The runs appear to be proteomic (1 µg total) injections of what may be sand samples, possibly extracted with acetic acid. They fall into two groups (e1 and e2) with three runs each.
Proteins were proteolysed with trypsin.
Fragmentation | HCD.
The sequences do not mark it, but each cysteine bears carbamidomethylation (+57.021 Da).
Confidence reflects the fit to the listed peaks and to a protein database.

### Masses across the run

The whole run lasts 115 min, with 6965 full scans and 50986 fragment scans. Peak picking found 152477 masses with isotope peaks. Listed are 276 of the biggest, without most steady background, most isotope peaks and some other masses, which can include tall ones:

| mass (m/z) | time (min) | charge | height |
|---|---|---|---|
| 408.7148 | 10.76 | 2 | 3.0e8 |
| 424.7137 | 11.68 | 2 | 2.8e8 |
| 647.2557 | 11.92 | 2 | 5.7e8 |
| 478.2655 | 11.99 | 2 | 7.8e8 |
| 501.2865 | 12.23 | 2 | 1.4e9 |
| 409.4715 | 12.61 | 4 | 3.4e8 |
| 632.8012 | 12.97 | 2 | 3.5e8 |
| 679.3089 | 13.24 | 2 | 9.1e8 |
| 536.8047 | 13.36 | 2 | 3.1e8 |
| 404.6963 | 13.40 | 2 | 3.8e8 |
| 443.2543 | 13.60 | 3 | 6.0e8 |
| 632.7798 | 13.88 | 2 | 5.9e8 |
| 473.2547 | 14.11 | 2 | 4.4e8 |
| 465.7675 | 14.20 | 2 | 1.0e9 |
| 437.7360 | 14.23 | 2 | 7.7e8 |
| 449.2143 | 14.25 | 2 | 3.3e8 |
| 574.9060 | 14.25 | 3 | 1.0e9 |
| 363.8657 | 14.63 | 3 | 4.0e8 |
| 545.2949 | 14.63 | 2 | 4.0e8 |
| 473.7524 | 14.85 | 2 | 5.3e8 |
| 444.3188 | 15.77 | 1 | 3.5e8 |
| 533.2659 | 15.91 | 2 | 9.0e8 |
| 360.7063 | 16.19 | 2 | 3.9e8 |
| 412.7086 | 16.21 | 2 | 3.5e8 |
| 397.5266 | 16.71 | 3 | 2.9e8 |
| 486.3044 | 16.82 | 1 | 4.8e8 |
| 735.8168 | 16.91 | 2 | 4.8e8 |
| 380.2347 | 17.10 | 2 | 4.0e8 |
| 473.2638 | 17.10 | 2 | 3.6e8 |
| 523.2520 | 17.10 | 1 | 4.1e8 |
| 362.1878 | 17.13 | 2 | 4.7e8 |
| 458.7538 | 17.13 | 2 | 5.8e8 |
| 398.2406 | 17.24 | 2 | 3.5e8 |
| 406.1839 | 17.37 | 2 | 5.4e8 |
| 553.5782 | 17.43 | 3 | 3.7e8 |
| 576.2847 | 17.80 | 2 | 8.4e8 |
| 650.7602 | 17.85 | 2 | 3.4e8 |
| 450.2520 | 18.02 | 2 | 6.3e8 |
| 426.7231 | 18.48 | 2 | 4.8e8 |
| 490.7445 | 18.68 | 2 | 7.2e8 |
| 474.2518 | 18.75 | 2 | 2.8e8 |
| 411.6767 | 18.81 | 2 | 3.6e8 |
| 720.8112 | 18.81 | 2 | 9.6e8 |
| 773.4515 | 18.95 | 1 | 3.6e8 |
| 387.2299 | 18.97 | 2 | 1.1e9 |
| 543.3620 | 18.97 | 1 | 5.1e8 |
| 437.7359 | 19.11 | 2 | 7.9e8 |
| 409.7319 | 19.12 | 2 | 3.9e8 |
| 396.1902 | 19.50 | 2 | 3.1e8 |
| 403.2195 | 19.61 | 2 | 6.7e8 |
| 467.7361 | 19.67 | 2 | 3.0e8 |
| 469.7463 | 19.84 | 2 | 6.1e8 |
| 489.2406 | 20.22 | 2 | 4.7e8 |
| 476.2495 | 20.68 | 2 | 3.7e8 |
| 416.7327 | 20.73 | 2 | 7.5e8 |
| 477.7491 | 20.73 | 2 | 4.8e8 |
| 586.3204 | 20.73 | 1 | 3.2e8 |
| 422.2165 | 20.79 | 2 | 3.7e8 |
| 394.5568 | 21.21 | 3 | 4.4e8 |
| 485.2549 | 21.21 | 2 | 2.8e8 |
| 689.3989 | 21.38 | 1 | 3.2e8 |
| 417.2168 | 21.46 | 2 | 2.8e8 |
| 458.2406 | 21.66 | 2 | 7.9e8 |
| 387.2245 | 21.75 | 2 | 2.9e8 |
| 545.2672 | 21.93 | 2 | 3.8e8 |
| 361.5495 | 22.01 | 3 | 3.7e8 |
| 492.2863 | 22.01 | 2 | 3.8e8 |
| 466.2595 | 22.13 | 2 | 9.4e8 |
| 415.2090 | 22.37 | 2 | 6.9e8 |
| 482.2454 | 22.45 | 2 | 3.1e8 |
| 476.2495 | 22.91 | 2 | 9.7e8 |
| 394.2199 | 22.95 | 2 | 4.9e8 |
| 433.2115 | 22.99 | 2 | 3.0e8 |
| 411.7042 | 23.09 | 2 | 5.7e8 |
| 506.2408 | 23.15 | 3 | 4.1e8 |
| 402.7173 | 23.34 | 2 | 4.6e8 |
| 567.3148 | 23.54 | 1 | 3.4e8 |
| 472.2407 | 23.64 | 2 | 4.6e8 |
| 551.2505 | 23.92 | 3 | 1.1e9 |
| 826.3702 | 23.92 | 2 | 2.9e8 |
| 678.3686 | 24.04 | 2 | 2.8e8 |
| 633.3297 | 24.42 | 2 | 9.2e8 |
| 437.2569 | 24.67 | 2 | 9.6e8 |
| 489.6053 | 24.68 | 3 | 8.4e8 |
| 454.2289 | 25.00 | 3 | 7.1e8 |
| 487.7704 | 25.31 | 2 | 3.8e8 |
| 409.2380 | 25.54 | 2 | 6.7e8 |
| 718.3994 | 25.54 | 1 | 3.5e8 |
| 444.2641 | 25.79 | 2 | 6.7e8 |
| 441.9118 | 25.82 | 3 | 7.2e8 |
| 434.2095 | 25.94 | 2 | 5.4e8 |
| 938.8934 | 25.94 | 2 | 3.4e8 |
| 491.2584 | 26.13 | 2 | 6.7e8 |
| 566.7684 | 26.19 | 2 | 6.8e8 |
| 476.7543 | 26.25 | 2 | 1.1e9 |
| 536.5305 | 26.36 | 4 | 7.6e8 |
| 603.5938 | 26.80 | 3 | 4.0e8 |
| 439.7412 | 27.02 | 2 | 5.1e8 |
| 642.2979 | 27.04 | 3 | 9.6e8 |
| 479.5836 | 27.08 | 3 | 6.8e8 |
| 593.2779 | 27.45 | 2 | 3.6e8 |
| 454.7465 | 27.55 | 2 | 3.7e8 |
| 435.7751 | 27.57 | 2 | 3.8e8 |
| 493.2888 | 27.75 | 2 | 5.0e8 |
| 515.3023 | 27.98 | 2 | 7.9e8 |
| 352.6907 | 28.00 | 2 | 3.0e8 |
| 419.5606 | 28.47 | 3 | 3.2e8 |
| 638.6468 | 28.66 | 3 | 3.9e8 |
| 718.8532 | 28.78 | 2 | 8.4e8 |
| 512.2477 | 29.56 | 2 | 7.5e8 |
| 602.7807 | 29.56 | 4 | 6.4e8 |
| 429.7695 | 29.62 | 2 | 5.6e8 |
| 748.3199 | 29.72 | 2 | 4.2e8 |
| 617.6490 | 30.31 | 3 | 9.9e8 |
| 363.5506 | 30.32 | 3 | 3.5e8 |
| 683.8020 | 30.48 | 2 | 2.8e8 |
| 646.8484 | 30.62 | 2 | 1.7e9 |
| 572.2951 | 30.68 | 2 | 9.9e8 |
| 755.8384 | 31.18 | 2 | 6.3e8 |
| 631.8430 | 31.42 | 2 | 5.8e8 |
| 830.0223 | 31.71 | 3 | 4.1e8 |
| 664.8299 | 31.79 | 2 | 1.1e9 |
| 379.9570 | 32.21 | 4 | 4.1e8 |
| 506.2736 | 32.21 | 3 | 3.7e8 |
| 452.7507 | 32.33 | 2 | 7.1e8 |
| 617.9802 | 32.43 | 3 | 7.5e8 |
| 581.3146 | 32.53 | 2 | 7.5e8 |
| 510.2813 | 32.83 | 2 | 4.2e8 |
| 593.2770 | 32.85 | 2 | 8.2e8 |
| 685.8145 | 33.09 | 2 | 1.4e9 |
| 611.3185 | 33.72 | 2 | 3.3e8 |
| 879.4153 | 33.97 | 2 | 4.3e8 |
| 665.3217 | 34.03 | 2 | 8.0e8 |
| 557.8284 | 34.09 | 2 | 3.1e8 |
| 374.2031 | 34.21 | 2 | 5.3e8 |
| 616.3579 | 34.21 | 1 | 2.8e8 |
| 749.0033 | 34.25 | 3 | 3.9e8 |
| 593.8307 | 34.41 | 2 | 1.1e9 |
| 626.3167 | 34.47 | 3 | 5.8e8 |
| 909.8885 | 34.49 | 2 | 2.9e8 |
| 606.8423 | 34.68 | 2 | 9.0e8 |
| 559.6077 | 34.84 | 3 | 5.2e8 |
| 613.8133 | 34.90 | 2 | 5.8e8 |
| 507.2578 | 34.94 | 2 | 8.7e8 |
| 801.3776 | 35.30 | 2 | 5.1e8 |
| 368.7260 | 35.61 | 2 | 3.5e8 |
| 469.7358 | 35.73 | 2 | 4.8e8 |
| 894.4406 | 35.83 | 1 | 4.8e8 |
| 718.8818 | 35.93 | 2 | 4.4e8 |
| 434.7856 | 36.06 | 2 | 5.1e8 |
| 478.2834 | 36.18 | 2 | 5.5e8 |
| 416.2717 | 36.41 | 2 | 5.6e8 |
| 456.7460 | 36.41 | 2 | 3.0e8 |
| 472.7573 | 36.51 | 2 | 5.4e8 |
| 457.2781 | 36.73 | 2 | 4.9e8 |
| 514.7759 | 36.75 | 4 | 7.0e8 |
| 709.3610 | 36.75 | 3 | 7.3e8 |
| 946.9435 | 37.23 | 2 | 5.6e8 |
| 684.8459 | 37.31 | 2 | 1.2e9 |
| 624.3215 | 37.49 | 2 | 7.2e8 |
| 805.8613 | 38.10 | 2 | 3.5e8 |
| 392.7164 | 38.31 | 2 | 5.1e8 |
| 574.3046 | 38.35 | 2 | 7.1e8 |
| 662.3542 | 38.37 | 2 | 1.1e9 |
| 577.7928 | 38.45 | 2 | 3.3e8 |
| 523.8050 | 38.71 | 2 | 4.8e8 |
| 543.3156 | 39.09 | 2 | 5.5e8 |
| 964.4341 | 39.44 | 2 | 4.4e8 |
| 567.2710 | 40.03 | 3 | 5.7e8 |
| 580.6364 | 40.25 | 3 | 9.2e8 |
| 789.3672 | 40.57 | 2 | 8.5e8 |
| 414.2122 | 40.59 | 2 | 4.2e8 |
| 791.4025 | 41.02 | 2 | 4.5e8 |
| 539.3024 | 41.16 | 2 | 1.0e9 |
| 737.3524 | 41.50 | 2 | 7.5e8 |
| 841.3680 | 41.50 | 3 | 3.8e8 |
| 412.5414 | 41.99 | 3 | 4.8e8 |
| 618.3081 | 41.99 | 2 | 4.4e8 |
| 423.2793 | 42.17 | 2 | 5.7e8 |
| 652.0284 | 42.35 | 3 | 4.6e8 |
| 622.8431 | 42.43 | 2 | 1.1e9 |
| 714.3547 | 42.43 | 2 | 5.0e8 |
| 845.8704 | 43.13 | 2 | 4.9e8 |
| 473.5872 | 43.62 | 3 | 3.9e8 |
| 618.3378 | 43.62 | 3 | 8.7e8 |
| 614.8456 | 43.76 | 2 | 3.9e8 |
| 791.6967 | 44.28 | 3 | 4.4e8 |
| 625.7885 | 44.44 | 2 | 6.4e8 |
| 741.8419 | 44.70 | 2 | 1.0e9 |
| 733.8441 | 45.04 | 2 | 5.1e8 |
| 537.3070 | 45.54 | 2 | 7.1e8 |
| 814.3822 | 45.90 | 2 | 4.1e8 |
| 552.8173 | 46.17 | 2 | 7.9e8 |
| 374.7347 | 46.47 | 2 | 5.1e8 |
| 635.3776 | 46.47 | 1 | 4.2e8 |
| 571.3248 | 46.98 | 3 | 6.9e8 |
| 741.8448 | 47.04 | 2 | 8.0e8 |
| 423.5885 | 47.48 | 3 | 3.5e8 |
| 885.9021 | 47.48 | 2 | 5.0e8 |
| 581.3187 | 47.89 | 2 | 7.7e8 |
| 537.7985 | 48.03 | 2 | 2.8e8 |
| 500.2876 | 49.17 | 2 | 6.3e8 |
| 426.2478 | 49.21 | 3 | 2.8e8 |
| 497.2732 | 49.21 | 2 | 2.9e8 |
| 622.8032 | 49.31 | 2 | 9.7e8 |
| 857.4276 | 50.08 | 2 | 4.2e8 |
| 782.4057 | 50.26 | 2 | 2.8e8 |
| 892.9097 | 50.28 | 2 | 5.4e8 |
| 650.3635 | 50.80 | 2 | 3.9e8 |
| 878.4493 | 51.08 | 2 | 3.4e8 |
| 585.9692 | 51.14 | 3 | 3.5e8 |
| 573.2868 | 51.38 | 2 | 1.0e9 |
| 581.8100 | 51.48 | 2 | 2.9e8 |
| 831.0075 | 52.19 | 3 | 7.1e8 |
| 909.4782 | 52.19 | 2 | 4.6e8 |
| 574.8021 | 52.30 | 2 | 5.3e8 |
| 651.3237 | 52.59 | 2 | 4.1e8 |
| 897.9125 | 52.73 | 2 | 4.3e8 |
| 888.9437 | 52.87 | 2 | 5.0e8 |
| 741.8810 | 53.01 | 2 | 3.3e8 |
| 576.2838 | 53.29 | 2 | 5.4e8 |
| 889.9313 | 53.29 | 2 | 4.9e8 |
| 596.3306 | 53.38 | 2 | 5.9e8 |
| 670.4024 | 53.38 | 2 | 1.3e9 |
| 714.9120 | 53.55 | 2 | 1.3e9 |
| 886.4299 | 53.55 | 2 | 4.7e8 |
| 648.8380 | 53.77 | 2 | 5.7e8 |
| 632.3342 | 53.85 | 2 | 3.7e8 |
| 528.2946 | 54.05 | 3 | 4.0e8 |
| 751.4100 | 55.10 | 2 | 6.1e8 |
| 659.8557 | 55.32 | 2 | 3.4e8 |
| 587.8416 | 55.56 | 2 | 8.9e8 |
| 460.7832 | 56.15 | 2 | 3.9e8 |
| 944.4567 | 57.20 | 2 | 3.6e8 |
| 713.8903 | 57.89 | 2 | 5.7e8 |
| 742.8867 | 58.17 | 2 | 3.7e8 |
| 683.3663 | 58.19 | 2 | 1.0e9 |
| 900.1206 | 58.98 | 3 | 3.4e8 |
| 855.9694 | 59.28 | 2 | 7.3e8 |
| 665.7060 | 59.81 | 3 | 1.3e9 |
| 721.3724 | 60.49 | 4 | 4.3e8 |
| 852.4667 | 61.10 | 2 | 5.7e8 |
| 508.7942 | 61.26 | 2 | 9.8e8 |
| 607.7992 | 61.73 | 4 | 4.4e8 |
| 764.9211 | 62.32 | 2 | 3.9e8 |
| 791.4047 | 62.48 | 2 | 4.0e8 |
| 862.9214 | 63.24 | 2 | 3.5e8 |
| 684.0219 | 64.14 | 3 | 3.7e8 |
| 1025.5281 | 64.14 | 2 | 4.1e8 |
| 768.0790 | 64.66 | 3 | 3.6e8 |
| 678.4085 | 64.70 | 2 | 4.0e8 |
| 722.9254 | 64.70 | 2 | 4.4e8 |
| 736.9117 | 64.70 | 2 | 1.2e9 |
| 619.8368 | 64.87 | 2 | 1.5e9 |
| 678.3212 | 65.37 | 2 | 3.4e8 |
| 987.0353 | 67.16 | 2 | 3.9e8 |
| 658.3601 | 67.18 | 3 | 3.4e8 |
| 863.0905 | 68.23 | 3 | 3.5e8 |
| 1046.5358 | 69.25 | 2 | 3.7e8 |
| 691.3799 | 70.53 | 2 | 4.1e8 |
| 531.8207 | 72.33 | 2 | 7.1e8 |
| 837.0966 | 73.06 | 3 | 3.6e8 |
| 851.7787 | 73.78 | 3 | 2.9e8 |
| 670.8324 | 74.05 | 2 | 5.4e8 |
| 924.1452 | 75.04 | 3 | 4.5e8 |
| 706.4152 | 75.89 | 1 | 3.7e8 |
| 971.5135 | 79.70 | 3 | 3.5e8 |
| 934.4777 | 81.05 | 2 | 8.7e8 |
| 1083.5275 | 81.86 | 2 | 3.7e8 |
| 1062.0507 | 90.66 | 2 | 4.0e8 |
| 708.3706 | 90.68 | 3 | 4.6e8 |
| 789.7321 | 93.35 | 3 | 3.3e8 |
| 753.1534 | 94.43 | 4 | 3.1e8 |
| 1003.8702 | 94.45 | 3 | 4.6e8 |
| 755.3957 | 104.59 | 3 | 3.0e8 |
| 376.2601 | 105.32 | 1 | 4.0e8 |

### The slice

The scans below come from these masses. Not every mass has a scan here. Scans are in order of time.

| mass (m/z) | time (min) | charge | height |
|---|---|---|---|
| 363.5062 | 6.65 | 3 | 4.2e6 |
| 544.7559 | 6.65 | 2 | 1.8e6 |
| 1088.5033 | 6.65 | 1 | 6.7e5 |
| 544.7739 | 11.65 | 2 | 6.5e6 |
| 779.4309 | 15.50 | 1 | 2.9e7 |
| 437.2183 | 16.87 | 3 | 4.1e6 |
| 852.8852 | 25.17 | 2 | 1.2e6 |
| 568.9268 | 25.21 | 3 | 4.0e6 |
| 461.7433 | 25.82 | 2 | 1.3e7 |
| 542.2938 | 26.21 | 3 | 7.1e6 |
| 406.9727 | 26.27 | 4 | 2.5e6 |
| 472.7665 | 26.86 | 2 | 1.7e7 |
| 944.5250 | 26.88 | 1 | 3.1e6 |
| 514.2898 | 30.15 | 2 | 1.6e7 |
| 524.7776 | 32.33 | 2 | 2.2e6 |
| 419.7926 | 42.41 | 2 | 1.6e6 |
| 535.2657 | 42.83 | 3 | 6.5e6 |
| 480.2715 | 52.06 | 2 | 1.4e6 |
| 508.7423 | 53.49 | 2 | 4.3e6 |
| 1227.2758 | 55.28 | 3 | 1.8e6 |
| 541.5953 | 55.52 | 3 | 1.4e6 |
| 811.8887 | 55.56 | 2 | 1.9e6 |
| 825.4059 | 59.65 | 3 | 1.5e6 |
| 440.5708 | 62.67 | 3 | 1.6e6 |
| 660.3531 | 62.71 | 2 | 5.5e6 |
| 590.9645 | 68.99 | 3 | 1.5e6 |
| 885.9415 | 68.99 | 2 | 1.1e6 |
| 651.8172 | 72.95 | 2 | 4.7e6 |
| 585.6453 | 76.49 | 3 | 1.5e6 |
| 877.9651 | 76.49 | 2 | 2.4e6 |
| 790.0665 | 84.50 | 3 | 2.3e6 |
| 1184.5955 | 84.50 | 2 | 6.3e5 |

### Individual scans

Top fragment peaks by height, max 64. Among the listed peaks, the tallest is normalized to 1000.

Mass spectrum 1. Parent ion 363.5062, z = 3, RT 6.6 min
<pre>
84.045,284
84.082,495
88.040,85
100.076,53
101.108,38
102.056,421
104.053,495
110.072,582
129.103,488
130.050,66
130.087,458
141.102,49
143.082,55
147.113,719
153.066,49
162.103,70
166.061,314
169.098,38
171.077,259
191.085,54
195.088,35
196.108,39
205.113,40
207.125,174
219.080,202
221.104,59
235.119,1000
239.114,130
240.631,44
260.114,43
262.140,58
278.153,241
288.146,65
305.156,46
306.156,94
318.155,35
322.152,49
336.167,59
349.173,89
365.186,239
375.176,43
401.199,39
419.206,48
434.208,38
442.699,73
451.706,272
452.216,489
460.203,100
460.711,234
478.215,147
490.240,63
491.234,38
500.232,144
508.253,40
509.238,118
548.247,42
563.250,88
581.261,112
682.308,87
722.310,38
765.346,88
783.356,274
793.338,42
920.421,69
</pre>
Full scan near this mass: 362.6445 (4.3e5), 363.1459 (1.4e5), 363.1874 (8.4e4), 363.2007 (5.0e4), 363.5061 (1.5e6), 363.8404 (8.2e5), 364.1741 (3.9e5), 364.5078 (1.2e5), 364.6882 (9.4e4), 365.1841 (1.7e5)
Ions assigned: [(147.11, "y1"), (278.15, "y2"), (365.19, "y3"), (452.22, "y4"), (581.26, "y5"), (682.31, "y6"), (783.36, "y7"), (920.42, "y8"), (460.71, "y8(2+)"), (509.24, "y9(2+)"), (169.10, "b2"), (306.16, "b3"), (508.25, "b5"), (129.10, "y1-18"), (130.09, "y1-17"), (434.21, "y4-18"), (563.25, "y5-18"), (765.35, "y7-18"), (451.71, "y8-18(2+)"), (500.23, "y9-18(2+)"), (288.15, "b3-18"), (490.24, "b5-18"), (141.10, "a2"), (191.09, "internal-SM-28"), (207.13, "internal-PH-28"), (219.08, "internal-SM"), (221.10, "internal-HT-18"), (235.12, "internal-PH"), (239.11, "internal-HT"), (318.16, "internal-PHT-18"), (336.17, "internal-PHT"), (84.05, "Imm-E-18"), (84.08, "Imm-K-17"), (101.11, "Imm-K"), (102.06, "Imm-E"), (104.05, "Imm-M"), (110.07, "Imm-H")]
Putative peptide: APHTTESSMK, probability 99%

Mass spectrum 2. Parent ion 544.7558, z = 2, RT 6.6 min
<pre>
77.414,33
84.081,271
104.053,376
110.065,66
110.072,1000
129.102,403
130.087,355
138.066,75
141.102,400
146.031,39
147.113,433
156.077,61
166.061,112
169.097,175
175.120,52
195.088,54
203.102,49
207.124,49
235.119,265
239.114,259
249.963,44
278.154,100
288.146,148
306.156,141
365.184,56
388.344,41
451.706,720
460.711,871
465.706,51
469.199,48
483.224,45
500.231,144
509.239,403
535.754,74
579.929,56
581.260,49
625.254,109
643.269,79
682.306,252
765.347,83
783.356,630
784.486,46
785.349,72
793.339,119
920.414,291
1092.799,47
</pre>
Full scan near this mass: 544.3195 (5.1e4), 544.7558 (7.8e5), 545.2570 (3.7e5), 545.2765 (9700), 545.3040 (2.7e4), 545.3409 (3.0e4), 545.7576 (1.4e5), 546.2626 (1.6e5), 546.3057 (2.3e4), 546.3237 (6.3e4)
The same neutral mass as scan 1, in a different charge state and at about the same time. The peaks in common include scan 1's y2, y3, y5, y6, y7, y8, y8(2+) and y9(2+).
Ions assigned: [(147.11, "y1"), (278.15, "y2"), (365.18, "y3"), (581.26, "y5"), (682.31, "y6"), (783.36, "y7"), (920.41, "y8"), (460.71, "y8(2+)"), (509.24, "y9(2+)"), (169.10, "b2"), (306.16, "b3"), (129.10, "y1-18"), (130.09, "y1-17"), (765.35, "y7-18"), (451.71, "y8-18(2+)"), (500.23, "y9-18(2+)"), (288.15, "b3-18"), (141.10, "a2"), (535.75, "p-18(2+)"), (203.10, "internal-TT"), (207.12, "internal-PH-28"), (235.12, "internal-PH"), (239.11, "internal-HT"), (84.08, "Imm-K-17"), (104.05, "Imm-M"), (110.07, "Imm-H")]
Putative peptide: APHTTESSMK, probability 99%

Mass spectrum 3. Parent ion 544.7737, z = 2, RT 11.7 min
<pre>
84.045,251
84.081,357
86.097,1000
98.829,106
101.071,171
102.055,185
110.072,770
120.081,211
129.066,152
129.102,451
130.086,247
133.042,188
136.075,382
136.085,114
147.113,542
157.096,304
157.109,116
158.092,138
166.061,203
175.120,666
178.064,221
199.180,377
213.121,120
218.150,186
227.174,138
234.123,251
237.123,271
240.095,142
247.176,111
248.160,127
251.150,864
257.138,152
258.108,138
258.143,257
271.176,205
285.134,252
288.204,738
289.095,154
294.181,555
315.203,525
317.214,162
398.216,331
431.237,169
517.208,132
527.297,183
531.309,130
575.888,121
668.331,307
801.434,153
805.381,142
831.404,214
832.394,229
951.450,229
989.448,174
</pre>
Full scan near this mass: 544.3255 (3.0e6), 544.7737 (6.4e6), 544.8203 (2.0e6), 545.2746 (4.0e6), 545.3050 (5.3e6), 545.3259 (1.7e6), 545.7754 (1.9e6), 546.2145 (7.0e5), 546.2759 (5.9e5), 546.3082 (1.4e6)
Ions assigned: [(147.11, "y1"), (218.15, "y2"), (315.20, "y3"), (668.33, "y6"), (831.40, "y7"), (157.10, "b2"), (258.14, "b3"), (130.09, "y1-17"), (129.10, "a2"), (84.05, "Imm-E-18"), (84.08, "Imm-K-17"), (102.06, "Imm-E"), (110.07, "Imm-H"), (136.08, "Imm-Y")]
Putative peptide: VGTYSEHPAK, probability 99%

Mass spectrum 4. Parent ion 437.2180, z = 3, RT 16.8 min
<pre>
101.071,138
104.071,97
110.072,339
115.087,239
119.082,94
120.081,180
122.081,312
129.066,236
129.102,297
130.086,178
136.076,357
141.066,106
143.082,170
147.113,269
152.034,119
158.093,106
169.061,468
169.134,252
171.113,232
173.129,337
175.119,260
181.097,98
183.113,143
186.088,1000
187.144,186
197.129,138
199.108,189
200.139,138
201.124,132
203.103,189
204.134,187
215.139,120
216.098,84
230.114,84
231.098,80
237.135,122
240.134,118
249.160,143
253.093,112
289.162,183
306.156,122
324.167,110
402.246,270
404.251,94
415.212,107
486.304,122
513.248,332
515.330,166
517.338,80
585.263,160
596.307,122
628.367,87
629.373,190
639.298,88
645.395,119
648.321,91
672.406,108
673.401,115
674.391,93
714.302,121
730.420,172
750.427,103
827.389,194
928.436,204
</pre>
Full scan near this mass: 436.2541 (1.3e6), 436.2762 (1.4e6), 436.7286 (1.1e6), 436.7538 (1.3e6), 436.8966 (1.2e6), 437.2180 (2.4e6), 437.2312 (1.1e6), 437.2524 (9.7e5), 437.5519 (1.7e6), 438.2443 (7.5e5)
Ions assigned: [(147.11, "y1"), (204.13, "y2"), (585.26, "y5"), (714.30, "y6"), (827.39, "y7"), (928.44, "y8"), (513.25, "y9(2+)"), (186.09, "b2"), (129.10, "y1-18"), (130.09, "y1-17"), (169.06, "b2-17"), (158.09, "a2"), (101.07, "Imm-Q"), (110.07, "Imm-H")]
Putative peptide: GQVPTLEHDEGK, probability 99%

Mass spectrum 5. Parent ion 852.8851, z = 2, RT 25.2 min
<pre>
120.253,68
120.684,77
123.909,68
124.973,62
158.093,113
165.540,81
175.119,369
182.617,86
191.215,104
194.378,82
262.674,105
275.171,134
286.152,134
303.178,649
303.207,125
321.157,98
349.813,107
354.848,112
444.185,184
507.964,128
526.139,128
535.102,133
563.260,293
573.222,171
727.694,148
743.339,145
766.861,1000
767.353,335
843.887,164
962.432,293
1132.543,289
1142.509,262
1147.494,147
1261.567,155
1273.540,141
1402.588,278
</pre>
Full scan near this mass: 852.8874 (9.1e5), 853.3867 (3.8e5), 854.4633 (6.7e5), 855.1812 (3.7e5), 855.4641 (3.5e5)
Ions assigned: [(175.12, "y1"), (303.18, "y2"), (563.26, "y4"), (962.43, "y8"), (1132.54, "y10"), (1261.57, "y11"), (766.86, "y13(2+)"), (444.19, "b4"), (573.22, "b5"), (743.34, "b7"), (1142.51, "b11"), (1273.54, "b12"), (1402.59, "b13"), (158.09, "y1-17"), (286.15, "y2-17"), (843.89, "p-18(2+)")]
Putative peptide: GDRDEGIAQAEMEQR, probability 99%

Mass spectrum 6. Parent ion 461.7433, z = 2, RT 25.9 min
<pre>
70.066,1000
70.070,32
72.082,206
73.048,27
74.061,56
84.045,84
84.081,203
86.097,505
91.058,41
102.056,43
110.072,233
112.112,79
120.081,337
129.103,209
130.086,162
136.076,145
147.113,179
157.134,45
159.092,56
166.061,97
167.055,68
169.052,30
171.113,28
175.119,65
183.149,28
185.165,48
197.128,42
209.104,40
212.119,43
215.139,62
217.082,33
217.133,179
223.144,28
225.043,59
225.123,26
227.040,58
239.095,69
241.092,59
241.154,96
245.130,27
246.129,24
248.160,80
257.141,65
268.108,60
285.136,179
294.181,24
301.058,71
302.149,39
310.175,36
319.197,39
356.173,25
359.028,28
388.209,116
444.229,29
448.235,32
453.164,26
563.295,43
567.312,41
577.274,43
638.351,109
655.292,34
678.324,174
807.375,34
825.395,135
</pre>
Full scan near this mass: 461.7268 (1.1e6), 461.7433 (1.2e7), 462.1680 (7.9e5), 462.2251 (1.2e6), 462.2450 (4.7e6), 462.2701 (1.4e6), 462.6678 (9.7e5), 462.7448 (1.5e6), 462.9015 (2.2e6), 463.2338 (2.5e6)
Ions assigned: [(147.11, "y1"), (248.16, "y2"), (319.20, "y3"), (567.31, "y5"), (638.35, "y6"), (388.21, "y7(2+)"), (285.14, "b2"), (356.17, "b3"), (129.10, "y1-18"), (130.09, "y1-17"), (225.12, "y4-17(2+)"), (257.14, "a2"), (74.06, "Imm-T"), (84.08, "Imm-K-17"), (110.07, "Imm-H"), (120.08, "Imm-F")]
Putative peptide: FHATFATK, probability 99%

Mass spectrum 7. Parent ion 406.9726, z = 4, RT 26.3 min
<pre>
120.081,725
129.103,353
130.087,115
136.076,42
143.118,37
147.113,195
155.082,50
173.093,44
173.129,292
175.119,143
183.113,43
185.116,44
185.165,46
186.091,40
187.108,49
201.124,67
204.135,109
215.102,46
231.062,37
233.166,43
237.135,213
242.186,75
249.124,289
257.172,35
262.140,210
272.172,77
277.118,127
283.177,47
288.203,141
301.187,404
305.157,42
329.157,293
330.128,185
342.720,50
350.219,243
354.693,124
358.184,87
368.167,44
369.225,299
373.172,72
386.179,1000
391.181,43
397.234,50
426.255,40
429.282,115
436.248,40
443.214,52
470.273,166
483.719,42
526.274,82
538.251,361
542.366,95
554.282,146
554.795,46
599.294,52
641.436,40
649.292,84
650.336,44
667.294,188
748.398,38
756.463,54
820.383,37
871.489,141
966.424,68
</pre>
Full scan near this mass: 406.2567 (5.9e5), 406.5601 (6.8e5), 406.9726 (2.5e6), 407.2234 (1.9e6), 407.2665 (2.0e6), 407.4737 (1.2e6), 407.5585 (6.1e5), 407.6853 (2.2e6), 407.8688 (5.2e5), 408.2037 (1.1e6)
Ions assigned: [(147.11, "y1"), (204.14, "y2"), (301.19, "y3"), (429.28, "y4"), (542.37, "y5"), (641.44, "y6"), (756.46, "y7"), (871.49, "y8"), (436.25, "y8(2+)"), (329.16, "b3"), (386.18, "b4"), (129.10, "y1-18"), (130.09, "y1-17"), (187.11, "y2-17"), (283.18, "y3-18"), (368.17, "b4-18"), (966.42, "b10-18"), (483.72, "b10-18(2+)"), (358.18, "a4"), (330.13, "internal-VDD"), (443.21, "internal-DDVL")]
Putative peptide: RGDGPATVDDVLKPGK, probability 99%

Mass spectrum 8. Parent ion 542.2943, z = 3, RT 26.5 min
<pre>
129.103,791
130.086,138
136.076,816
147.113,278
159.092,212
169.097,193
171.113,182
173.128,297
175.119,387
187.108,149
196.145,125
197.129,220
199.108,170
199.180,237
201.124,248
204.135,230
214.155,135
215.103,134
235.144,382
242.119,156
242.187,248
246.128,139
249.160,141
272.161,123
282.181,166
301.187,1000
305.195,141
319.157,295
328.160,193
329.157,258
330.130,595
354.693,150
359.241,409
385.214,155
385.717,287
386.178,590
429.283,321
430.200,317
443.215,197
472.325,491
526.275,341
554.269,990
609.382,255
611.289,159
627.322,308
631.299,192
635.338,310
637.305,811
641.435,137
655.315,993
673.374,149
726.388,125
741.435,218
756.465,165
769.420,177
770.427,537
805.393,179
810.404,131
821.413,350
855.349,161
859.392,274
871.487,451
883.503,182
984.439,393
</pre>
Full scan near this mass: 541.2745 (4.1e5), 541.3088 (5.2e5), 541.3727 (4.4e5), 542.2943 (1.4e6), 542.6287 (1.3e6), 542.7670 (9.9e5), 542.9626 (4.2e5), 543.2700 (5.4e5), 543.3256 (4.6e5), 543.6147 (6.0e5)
The same neutral mass as scan 7, in a different charge state and at about the same time. Shared peaks include scan 7's b4, y1, y2, y3, y4, y6, y7 and y8.
Ions assigned: [(147.11, "y1"), (204.14, "y2"), (301.19, "y3"), (429.28, "y4"), (641.44, "y6"), (756.47, "y7"), (871.49, "y8"), (329.16, "b3"), (386.18, "b4"), (242.12, "b5(2+)"), (554.27, "b6"), (655.32, "b7"), (328.16, "b7(2+)"), (984.44, "b10"), (129.10, "y1-18"), (130.09, "y1-17"), (187.11, "y2-17"), (637.31, "b7-18"), (319.16, "b7-18(2+)"), (526.28, "a6"), (627.32, "a7"), (272.16, "internal-ATV"), (330.13, "internal-VDD"), (443.22, "internal-DDVL")]
Putative peptide: RGDGPATVDDVLKPGK, probability 99%

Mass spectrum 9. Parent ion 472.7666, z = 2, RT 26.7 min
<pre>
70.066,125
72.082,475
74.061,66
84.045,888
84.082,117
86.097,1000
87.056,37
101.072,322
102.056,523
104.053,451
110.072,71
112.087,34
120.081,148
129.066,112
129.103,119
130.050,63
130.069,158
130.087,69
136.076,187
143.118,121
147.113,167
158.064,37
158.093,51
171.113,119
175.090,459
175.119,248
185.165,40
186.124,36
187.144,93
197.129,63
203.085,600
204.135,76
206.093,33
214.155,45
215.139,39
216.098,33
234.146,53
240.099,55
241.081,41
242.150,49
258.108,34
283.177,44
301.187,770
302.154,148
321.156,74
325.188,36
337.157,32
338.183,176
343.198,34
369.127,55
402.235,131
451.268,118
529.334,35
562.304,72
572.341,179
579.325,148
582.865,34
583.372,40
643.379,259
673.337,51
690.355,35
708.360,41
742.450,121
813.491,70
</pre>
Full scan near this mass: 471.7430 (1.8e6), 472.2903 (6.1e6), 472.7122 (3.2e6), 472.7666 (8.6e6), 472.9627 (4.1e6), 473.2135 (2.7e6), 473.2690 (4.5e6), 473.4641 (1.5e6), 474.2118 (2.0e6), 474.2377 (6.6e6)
Ions assigned: [(147.11, "y1"), (204.14, "y2"), (301.19, "y3"), (402.24, "y4"), (572.34, "y6"), (643.38, "y7"), (742.45, "y8"), (813.49, "y9"), (203.09, "b2"), (302.15, "b3"), (129.10, "y1-18"), (130.09, "y1-17"), (186.12, "y2-18"), (283.18, "y3-18"), (175.09, "a2"), (101.07, "internal-AG-28"), (129.07, "internal-AG"), (143.12, "internal-AV-28"), (171.11, "internal-AV"), (187.14, "internal-LT-28"), (197.13, "internal-LT-18"), (215.14, "internal-LT"), (242.15, "internal-AVA"), (343.20, "internal-AGLT"), (70.07, "Imm-P"), (72.08, "Imm-V"), (74.06, "Imm-T"), (84.08, "Imm-K-17"), (86.10, "Imm-L/I"), (104.05, "Imm-M")]
Putative peptide: MAVAGLTPGK, probability 99%

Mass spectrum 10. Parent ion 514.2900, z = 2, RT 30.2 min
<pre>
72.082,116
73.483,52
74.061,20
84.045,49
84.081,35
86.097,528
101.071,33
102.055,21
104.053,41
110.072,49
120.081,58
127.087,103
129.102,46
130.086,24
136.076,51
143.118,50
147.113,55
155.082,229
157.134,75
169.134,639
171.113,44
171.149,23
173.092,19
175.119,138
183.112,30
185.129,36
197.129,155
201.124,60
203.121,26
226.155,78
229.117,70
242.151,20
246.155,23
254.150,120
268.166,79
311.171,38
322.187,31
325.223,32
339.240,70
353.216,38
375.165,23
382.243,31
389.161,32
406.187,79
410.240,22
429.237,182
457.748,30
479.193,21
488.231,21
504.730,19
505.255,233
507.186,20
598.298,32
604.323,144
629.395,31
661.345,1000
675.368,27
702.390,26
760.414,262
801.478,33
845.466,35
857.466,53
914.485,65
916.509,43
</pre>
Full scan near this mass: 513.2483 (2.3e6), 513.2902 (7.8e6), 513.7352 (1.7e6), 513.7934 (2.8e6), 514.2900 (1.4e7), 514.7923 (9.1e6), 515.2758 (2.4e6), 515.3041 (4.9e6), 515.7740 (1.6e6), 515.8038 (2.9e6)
Ions assigned: [(175.12, "y1"), (246.16, "y2"), (406.19, "y3"), (505.26, "y4"), (604.32, "y5"), (661.35, "y6"), (760.41, "y7"), (857.47, "y8"), (429.24, "y8(2+)"), (914.49, "y9"), (457.75, "y9(2+)"), (171.11, "b2"), (268.17, "b3"), (389.16, "y3-17"), (488.23, "y4-17"), (143.12, "a2"), (127.09, "internal-GP-28"), (155.08, "internal-GP"), (169.13, "internal-PV-28"), (197.13, "internal-PV"), (254.15, "internal-GPV"), (311.17, "internal-GPVG"), (353.22, "internal-PVGV"), (72.08, "Imm-V"), (86.10, "Imm-L/I")]
Putative peptide: LGPVGVVCAR, probability 99%

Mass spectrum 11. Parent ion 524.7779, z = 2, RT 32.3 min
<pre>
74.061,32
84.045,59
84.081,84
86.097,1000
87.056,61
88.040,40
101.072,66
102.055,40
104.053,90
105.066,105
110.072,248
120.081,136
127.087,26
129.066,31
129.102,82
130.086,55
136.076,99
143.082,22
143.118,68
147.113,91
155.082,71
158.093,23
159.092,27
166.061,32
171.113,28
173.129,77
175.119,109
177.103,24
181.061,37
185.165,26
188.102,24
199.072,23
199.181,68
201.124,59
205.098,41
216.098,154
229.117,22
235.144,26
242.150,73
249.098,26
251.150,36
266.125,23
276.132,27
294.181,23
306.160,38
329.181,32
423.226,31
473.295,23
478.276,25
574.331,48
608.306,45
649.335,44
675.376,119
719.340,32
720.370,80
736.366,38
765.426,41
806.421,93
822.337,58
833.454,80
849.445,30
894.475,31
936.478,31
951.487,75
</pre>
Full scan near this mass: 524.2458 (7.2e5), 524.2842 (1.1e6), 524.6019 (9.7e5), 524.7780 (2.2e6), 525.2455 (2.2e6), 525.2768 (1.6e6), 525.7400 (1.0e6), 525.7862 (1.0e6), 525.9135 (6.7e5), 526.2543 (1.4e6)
Ions assigned: [(175.12, "y1"), (306.16, "y2"), (649.34, "y5"), (720.37, "y6"), (833.45, "y7"), (216.10, "b2"), (329.18, "b3"), (158.09, "y1-17"), (199.07, "b2-17"), (188.10, "a2"), (74.06, "Imm-T"), (84.05, "Imm-E-18"), (86.10, "Imm-L/I"), (101.07, "Imm-Q"), (102.06, "Imm-E"), (104.05, "Imm-M")]
Putative peptide: SQLATLEMR, probability 99%

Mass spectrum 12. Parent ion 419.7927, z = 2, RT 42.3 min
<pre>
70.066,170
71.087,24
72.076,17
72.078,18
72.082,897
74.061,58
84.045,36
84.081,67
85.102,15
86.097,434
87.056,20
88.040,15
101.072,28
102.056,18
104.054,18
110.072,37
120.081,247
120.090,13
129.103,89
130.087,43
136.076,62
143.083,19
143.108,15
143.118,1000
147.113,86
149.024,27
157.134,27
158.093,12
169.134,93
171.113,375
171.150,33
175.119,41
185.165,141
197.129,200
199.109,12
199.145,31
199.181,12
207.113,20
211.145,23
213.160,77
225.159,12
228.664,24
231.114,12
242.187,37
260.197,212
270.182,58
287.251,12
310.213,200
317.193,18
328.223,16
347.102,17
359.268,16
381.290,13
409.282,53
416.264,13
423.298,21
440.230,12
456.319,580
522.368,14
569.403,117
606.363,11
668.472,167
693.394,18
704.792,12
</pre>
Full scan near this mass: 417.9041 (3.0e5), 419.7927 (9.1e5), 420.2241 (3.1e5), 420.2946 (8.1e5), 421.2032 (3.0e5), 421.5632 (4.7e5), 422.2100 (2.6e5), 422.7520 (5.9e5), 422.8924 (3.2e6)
Ions assigned: [(147.11, "y1"), (260.20, "y2"), (359.27, "y3"), (456.32, "y4"), (228.66, "y4(2+)"), (569.40, "y5"), (668.47, "y6"), (171.11, "b2"), (270.18, "b3"), (129.10, "y1-18"), (130.09, "y1-17"), (143.12, "a2"), (242.19, "a3"), (169.13, "internal-PV-28"), (171.15, "internal-VV-28"), (185.17, "internal-VI-28"), (197.13, "internal-PV"), (199.15, "internal-VV"), (211.15, "internal-IP"), (213.16, "internal-VI"), (310.21, "internal-VIP"), (409.28, "internal-VVIP"), (423.30, "internal-IPVL"), (70.07, "Imm-P"), (72.08, "Imm-V"), (84.08, "Imm-K-17"), (86.10, "Imm-L/I")]
Putative peptide: AVVIPVLK, probability 99%

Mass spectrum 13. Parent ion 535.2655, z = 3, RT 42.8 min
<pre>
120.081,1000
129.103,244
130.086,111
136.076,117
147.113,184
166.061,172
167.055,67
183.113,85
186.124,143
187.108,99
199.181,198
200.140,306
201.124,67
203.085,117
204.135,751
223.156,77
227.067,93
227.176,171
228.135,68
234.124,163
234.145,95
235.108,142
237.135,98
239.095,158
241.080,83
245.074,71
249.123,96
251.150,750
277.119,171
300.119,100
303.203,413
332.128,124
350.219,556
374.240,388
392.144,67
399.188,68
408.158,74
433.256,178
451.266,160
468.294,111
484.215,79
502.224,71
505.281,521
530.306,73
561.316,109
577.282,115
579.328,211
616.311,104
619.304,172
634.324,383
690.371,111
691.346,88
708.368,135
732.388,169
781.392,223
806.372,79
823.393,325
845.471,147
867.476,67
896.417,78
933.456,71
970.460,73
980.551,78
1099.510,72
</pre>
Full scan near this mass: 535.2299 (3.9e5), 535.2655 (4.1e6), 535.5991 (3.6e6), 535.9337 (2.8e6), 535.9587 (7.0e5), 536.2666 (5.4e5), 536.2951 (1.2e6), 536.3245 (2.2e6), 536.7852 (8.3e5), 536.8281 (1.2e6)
Ions assigned: [(147.11, "y1"), (204.14, "y2"), (303.20, "y3"), (374.24, "y4"), (505.28, "y5"), (634.32, "y6"), (781.39, "y7"), (896.42, "y8"), (251.15, "b2"), (350.22, "b3"), (451.27, "b4"), (579.33, "b5"), (708.37, "b6"), (823.39, "b7"), (970.46, "b8"), (1099.51, "b9"), (129.10, "y1-18"), (130.09, "y1-17"), (186.12, "y2-18"), (187.11, "y2-17"), (616.31, "y6-18"), (433.26, "b4-18"), (561.32, "b5-18"), (691.35, "b6-17"), (806.37, "b7-17"), (223.16, "a2"), (183.11, "internal-VT-18"), (201.12, "internal-VT"), (203.09, "internal-MA"), (228.14, "internal-AVG"), (237.14, "internal-HV"), (249.12, "internal-FE-28"), (277.12, "internal-FE"), (332.13, "internal-EMA"), (392.14, "internal-EDF"), (408.16, "internal-FEM"), (120.08, "Imm-F")]
Putative peptide: IHVTQEDFEMAVGK, probability 99%
Looks chimeric with: QSASQVANEIDDISK (3+), giving y2 234.15, b5 502.22, y5 577.28, y6 690.37, y8 933.46

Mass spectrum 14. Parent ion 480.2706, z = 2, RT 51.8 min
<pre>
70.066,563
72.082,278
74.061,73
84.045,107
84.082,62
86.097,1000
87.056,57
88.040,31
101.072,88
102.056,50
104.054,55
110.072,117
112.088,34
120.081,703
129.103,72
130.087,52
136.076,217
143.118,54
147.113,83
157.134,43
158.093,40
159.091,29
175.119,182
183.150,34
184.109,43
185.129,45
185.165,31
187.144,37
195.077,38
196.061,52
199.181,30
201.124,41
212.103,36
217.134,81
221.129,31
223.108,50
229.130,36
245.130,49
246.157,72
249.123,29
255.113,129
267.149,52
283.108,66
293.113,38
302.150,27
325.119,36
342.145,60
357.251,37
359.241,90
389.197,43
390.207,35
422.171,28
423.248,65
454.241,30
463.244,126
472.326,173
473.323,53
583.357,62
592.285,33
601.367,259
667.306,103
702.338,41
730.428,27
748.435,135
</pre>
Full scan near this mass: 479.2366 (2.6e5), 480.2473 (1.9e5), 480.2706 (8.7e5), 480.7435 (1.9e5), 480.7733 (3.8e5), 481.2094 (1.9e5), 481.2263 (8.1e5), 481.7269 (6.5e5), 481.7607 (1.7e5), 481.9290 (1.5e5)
Ions assigned: [(175.12, "y1"), (246.16, "y2"), (359.24, "y3"), (472.33, "y4"), (601.37, "y5"), (748.44, "y6"), (423.25, "y7(2+)"), (212.10, "b2"), (158.09, "y1-17"), (229.13, "y2-17"), (583.36, "y5-18"), (730.43, "y6-18"), (195.08, "b2-17"), (342.15, "b3-17"), (87.06, "a1"), (184.11, "a2"), (157.13, "internal-LA-28"), (185.13, "internal-LA"), (217.13, "internal-PF-28"), (245.13, "internal-PF"), (70.07, "Imm-P"), (84.05, "Imm-E-18"), (86.10, "Imm-L/I"), (102.06, "Imm-E"), (112.09, "Imm-R-17"), (120.08, "Imm-F")]
Putative peptide: NPFELLAR, probability 99%

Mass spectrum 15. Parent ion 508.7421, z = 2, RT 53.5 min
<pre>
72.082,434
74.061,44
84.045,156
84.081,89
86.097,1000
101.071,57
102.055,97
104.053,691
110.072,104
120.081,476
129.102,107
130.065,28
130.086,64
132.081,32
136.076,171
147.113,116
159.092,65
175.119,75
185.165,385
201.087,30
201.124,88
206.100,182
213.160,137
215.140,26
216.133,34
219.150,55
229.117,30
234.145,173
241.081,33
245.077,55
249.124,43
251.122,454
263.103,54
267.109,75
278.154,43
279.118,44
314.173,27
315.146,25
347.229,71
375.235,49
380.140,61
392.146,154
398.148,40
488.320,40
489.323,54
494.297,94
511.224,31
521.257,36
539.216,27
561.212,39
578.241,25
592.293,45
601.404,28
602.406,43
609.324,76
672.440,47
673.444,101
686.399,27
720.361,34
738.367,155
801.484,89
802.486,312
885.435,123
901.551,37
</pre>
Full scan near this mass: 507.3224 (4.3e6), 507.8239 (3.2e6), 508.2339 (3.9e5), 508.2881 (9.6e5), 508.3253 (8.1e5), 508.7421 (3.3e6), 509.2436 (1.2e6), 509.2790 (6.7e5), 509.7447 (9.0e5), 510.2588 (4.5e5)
Ions assigned: [(147.11, "y1"), (234.15, "y2"), (347.23, "y3"), (494.30, "y4"), (609.32, "y5"), (738.37, "y6"), (885.44, "y7"), (279.12, "b2"), (129.10, "y1-18"), (130.09, "y1-17"), (216.13, "y2-18"), (592.29, "y5-17"), (720.36, "y6-18"), (251.12, "a2"), (201.12, "internal-LS"), (245.08, "internal-ED"), (263.10, "internal-DF"), (392.15, "internal-FED"), (539.22, "internal-FEDF"), (84.05, "Imm-E-18"), (84.08, "Imm-K-17"), (86.10, "Imm-L/I"), (102.06, "Imm-E"), (104.05, "Imm-M"), (120.08, "Imm-F")]
Putative peptide: MFEDFLSK, probability 99%
Looks chimeric with: LVEALLSIR (2+), giving y1 175.12, b2 213.16, y3 375.24, y4 488.32, y5 601.40, y6 672.44, y7 801.48

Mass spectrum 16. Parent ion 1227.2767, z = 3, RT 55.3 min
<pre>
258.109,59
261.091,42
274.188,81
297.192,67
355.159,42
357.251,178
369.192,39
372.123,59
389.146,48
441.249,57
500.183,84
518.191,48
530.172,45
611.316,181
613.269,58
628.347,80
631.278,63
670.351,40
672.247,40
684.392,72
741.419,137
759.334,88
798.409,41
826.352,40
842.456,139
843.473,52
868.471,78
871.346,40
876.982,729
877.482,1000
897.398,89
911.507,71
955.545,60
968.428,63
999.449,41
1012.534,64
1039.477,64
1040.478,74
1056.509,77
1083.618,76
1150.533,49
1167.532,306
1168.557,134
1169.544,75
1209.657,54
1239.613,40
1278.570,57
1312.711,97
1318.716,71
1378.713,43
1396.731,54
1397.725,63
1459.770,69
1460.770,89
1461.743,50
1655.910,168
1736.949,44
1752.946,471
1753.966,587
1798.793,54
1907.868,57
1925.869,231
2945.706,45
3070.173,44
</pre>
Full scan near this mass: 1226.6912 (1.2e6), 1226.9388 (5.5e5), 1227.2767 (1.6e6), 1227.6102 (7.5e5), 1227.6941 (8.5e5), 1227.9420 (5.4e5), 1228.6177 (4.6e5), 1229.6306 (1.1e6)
Ions assigned: [(357.25, "y3"), (684.39, "y6"), (741.42, "y7"), (842.46, "y8"), (955.55, "y9"), (1083.62, "y10"), (1312.71, "y12"), (1459.77, "y13"), (1655.91, "y15"), (1752.95, "y16"), (876.98, "y16(2+)"), (261.09, "b2"), (518.19, "b4"), (631.28, "b5"), (759.33, "b6"), (1239.61, "b11"), (1925.87, "b18"), (868.47, "y16-17(2+)"), (372.12, "b3-18"), (500.18, "b4-18"), (613.27, "b5-18"), (1907.87, "b18-18"), (258.11, "internal-EQ"), (297.19, "internal-PAK"), (389.15, "internal-MEQ"), (441.25, "internal-PPVF"), (530.17, "internal-PSDDD"), (877.48, "y16(2+)+i"), (1460.77, "y13+i")]
Putative peptide: EMEQLQPAKPSDDDAAAQPPVFTQQLTGPTEPLK isolated at M+2, probability 90%

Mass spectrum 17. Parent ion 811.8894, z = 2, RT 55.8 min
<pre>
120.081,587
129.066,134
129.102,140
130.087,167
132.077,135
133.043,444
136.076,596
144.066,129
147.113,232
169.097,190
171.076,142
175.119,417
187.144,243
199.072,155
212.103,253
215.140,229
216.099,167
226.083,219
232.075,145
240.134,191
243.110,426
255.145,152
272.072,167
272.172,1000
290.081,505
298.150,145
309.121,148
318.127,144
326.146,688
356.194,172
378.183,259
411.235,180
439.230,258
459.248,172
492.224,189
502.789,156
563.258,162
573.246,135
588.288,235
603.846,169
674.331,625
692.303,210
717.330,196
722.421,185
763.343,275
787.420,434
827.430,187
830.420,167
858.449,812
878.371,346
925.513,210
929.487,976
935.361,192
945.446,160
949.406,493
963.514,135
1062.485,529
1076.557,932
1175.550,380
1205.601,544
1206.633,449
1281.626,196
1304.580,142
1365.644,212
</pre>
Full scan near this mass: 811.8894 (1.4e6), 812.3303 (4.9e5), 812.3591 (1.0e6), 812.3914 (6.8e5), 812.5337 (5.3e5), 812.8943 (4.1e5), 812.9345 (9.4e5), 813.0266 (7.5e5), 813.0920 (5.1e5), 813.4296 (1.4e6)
Ions assigned: [(175.12, "y1"), (272.17, "y2"), (674.33, "y5"), (787.42, "y6"), (858.45, "y7"), (929.49, "y8"), (1076.56, "y9"), (1205.60, "y10"), (1365.64, "y11"), (255.15, "y2-17"), (169.10, "b2-18"), (240.13, "b3-18"), (120.08, "Imm-F"), (133.04, "Imm-C(cam)")]
Putative peptide: VSACEFAAICLEPR, probability 99%

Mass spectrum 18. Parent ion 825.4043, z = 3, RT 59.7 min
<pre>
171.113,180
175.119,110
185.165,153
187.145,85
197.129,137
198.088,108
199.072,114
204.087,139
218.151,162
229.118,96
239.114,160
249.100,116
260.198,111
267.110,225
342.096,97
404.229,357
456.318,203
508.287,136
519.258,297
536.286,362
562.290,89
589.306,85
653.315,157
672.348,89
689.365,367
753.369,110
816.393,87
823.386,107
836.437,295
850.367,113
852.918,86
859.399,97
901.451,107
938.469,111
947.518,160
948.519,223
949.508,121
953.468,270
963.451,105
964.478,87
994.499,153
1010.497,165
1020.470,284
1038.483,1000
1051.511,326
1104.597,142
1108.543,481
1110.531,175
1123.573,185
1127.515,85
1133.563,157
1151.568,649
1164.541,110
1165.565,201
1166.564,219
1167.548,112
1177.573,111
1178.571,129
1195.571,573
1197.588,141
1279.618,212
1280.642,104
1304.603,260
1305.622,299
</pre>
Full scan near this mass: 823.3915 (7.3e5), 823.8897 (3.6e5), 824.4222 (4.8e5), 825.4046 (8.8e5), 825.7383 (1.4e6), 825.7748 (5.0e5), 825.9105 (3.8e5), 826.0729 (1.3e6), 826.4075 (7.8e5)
Ions assigned: [(218.15, "y2"), (404.23, "y3"), (519.26, "y4"), (689.37, "y6"), (836.44, "y7"), (994.50, "y9"), (1051.51, "y10"), (1108.54, "y11"), (1195.57, "y12"), (171.11, "b2"), (536.29, "b5"), (1038.48, "b11"), (1151.57, "b12"), (1279.62, "b13"), (1164.54, "b24(2+)"), (672.35, "y6-17"), (1177.57, "y12-18"), (1305.62, "y13-18"), (653.32, "y13-18(2+)"), (963.45, "b10-18"), (1020.47, "b11-18"), (1133.56, "b12-18"), (508.29, "a5"), (1010.50, "a11"), (1123.57, "a12"), (229.12, "internal-LD"), (1178.57, "y12-18+i")]
Putative peptide: GILDHPSSSSGIQSGGGTFGIDWAK, probability 99%

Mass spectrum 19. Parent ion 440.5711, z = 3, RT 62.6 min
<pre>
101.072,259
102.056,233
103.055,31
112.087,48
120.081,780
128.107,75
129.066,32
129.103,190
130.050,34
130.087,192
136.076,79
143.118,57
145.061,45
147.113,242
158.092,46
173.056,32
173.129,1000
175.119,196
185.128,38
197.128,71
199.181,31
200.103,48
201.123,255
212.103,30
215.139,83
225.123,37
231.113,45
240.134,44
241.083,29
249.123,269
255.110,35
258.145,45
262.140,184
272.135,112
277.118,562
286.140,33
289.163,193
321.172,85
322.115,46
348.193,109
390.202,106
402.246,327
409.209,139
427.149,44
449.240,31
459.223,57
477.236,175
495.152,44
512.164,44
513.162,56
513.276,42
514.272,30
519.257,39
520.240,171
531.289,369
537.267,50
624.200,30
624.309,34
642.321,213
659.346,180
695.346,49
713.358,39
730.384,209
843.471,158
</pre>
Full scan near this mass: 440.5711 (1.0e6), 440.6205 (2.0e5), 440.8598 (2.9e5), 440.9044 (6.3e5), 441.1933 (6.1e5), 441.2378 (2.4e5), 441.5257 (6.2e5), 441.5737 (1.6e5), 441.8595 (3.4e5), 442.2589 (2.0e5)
Ions assigned: [(175.12, "y1"), (289.16, "y2"), (402.25, "y3"), (531.29, "y4"), (659.35, "y5"), (730.38, "y6"), (843.47, "y7"), (201.12, "b2"), (348.19, "b3"), (477.24, "b4"), (158.09, "y1-17"), (272.14, "y2-17"), (513.28, "y4-18"), (642.32, "y5-17"), (321.17, "y5-18(2+)"), (713.36, "y6-17"), (459.22, "b4-18"), (173.13, "a2"), (449.24, "a4"), (185.13, "internal-IA"), (200.10, "internal-AQ"), (249.12, "internal-FE-28"), (277.12, "internal-FE"), (390.20, "internal-IFE"), (101.07, "Imm-Q"), (102.06, "Imm-E"), (112.09, "Imm-R-17"), (120.08, "Imm-F")]
Putative peptide: SIFEIAQELNR, probability 99%

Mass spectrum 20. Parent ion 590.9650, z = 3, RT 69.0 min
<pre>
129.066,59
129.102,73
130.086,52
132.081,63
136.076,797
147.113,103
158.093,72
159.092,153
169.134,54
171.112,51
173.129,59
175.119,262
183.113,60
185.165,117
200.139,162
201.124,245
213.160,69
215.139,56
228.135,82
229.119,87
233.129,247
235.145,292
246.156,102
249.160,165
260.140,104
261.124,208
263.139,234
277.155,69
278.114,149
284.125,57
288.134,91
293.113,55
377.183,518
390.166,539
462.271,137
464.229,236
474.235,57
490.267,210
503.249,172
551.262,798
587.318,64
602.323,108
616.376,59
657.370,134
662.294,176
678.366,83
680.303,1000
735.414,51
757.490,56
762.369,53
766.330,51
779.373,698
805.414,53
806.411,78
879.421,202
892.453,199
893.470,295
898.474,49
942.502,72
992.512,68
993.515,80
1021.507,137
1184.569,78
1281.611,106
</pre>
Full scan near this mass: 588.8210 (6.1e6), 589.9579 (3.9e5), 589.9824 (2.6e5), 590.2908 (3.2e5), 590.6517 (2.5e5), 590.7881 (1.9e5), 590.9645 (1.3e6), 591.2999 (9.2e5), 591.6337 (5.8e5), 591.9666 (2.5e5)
Ions assigned: [(175.12, "y1"), (246.16, "y2"), (464.23, "y4"), (551.26, "y5"), (680.30, "y6"), (779.37, "y7"), (892.45, "y8"), (1021.51, "y9"), (1184.57, "y10"), (1281.61, "y11"), (263.14, "b2"), (377.18, "b3"), (490.27, "b4"), (587.32, "b5"), (879.42, "b7"), (992.51, "b8"), (158.09, "y1-17"), (662.29, "y6-18"), (235.15, "a2"), (462.27, "a4"), (185.17, "internal-IV-28"), (200.14, "internal-NI-28"), (201.12, "internal-VE-28"), (213.16, "internal-IV"), (228.14, "internal-NI"), (229.12, "internal-VE"), (233.13, "internal-PY-28"), (261.12, "internal-PY"), (278.11, "internal-YN"), (293.11, "internal-YE"), (390.17, "internal-PYE"), (503.25, "internal-IPYE"), (602.32, "internal-PYEIV"), (136.08, "Imm-Y"), (993.52, "b8+i")]
Putative peptide: VYNIPYEIVESSMAR, probability 99%

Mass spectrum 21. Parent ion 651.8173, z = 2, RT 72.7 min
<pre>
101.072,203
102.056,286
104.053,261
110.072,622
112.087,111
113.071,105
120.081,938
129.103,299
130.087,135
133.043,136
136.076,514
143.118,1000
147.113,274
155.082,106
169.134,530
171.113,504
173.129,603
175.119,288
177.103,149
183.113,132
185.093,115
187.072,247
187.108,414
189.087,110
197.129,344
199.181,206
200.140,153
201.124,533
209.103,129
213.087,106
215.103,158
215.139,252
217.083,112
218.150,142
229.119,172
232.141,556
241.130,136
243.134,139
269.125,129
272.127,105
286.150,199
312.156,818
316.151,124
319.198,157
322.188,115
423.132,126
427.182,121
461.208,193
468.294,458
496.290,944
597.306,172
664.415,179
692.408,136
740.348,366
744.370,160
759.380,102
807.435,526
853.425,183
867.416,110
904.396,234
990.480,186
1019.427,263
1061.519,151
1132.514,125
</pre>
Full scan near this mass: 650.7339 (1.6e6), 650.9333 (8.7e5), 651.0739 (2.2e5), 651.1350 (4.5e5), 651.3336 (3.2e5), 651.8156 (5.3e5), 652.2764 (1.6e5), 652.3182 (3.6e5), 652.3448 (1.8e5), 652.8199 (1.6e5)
Ions assigned: [(147.11, "y1"), (218.15, "y2"), (319.20, "y3"), (597.31, "y5"), (744.37, "y6"), (904.40, "y7"), (1019.43, "y8"), (1132.51, "y9"), (171.11, "b2"), (129.10, "y1-18"), (130.09, "y1-17"), (200.14, "y2-18"), (201.12, "y2-17"), (143.12, "a2"), (423.13, "internal-DCF"), (104.05, "Imm-M"), (120.08, "Imm-F"), (133.04, "Imm-C(cam)")]
Putative peptide: GILDCFMFTAK, probability 99%

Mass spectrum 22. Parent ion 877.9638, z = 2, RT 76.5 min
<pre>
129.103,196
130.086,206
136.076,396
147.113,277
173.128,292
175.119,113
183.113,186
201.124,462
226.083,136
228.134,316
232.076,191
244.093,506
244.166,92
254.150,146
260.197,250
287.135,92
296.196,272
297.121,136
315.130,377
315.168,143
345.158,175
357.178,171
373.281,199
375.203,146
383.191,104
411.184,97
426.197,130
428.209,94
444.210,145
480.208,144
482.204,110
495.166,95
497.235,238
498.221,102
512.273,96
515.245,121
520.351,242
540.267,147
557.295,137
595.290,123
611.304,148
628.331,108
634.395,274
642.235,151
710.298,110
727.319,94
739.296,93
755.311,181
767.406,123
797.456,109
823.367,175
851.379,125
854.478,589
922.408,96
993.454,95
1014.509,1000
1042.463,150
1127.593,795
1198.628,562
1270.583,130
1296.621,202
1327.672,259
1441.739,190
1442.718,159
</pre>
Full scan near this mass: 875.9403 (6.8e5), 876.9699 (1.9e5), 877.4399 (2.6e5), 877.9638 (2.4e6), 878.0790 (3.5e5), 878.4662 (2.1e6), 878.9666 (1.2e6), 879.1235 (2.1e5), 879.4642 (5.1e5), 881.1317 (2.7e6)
Ions assigned: [(147.11, "y1"), (260.20, "y2"), (373.28, "y3"), (520.35, "y4"), (634.40, "y5"), (797.46, "y6"), (854.48, "y7"), (1014.51, "y8"), (1127.59, "y9"), (1198.63, "y10"), (1327.67, "y11"), (201.12, "b2"), (557.30, "b5"), (628.33, "b6"), (129.10, "y1-18"), (130.09, "y1-17"), (183.11, "b2-18"), (296.20, "b3-18"), (540.27, "b5-17"), (611.30, "b6-17"), (173.13, "a2"), (226.08, "internal-NE-18"), (228.13, "internal-LN"), (244.09, "internal-NE"), (297.12, "internal-NEA-18"), (315.13, "internal-NEA"), (315.17, "internal-SLN"), (345.16, "internal-ALC"), (357.18, "internal-LNE"), (375.20, "internal-NFL"), (444.21, "internal-SLNE"), (482.20, "internal-GYNF"), (495.17, "internal-CGYN"), (136.08, "Imm-Y")]
Putative peptide: LSLNEALCGYNFLIK, probability 99%

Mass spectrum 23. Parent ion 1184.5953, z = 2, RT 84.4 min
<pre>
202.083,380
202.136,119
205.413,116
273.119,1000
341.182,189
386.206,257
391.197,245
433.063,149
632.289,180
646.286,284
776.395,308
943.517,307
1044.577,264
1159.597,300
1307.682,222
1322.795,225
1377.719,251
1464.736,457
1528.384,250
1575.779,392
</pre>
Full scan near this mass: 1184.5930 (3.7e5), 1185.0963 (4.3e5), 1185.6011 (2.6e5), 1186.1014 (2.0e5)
Ions assigned: [(943.52, "y9"), (1044.58, "y10"), (1159.60, "y11"), (1377.72, "y13"), (1464.74, "y14"), (202.08, "b2"), (273.12, "b3"), (386.21, "b4"), (776.40, "b7"), (1575.78, "y15-17"), (646.29, "b6-17"), (391.20, "internal-LYN")]
Putative peptide: SNALYNLQSAFDTAENQLGLAK, probability 90%

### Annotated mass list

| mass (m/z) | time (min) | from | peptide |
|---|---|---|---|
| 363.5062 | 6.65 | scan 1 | APHTTESSMK |
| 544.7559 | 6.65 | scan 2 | APHTTESSMK |
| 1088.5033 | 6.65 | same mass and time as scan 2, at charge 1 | APHTTESSMK |
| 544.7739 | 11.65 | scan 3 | VGTYSEHPAK |
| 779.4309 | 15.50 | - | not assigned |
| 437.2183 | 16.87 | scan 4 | GQVPTLEHDEGK |
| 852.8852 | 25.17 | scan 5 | GDRDEGIAQAEMEQR |
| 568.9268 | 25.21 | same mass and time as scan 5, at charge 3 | GDRDEGIAQAEMEQR |
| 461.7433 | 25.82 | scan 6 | FHATFATK |
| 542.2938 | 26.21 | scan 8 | RGDGPATVDDVLKPGK |
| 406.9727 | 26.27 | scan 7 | RGDGPATVDDVLKPGK |
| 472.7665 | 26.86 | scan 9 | MAVAGLTPGK |
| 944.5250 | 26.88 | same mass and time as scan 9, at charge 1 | MAVAGLTPGK |
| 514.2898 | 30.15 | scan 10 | LGPVGVVCAR |
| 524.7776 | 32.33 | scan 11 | SQLATLEMR |
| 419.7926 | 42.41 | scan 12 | AVVIPVLK |
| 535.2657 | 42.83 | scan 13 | IHVTQEDFEMAVGK |
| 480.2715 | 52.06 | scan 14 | NPFELLAR |
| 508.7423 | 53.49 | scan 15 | MFEDFLSK |
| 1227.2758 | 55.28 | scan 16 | EMEQLQPAKPSDDDAAAQPPVFTQQLTGPTEPLK isolated at M+2 |
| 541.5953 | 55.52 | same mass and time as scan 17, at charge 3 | VSACEFAAICLEPR |
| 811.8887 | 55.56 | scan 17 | VSACEFAAICLEPR |
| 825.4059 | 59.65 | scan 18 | GILDHPSSSSGIQSGGGTFGIDWAK |
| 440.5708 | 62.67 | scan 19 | SIFEIAQELNR |
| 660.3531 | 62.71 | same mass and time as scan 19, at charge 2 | SIFEIAQELNR |
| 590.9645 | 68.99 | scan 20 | VYNIPYEIVESSMAR |
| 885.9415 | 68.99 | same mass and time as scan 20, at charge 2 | VYNIPYEIVESSMAR |
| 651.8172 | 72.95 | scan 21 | GILDCFMFTAK |
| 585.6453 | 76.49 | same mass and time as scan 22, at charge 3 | LSLNEALCGYNFLIK |
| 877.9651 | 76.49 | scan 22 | LSLNEALCGYNFLIK |
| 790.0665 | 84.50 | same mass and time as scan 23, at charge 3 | SNALYNLQSAFDTAENQLGLAK |
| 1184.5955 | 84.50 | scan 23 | SNALYNLQSAFDTAENQLGLAK |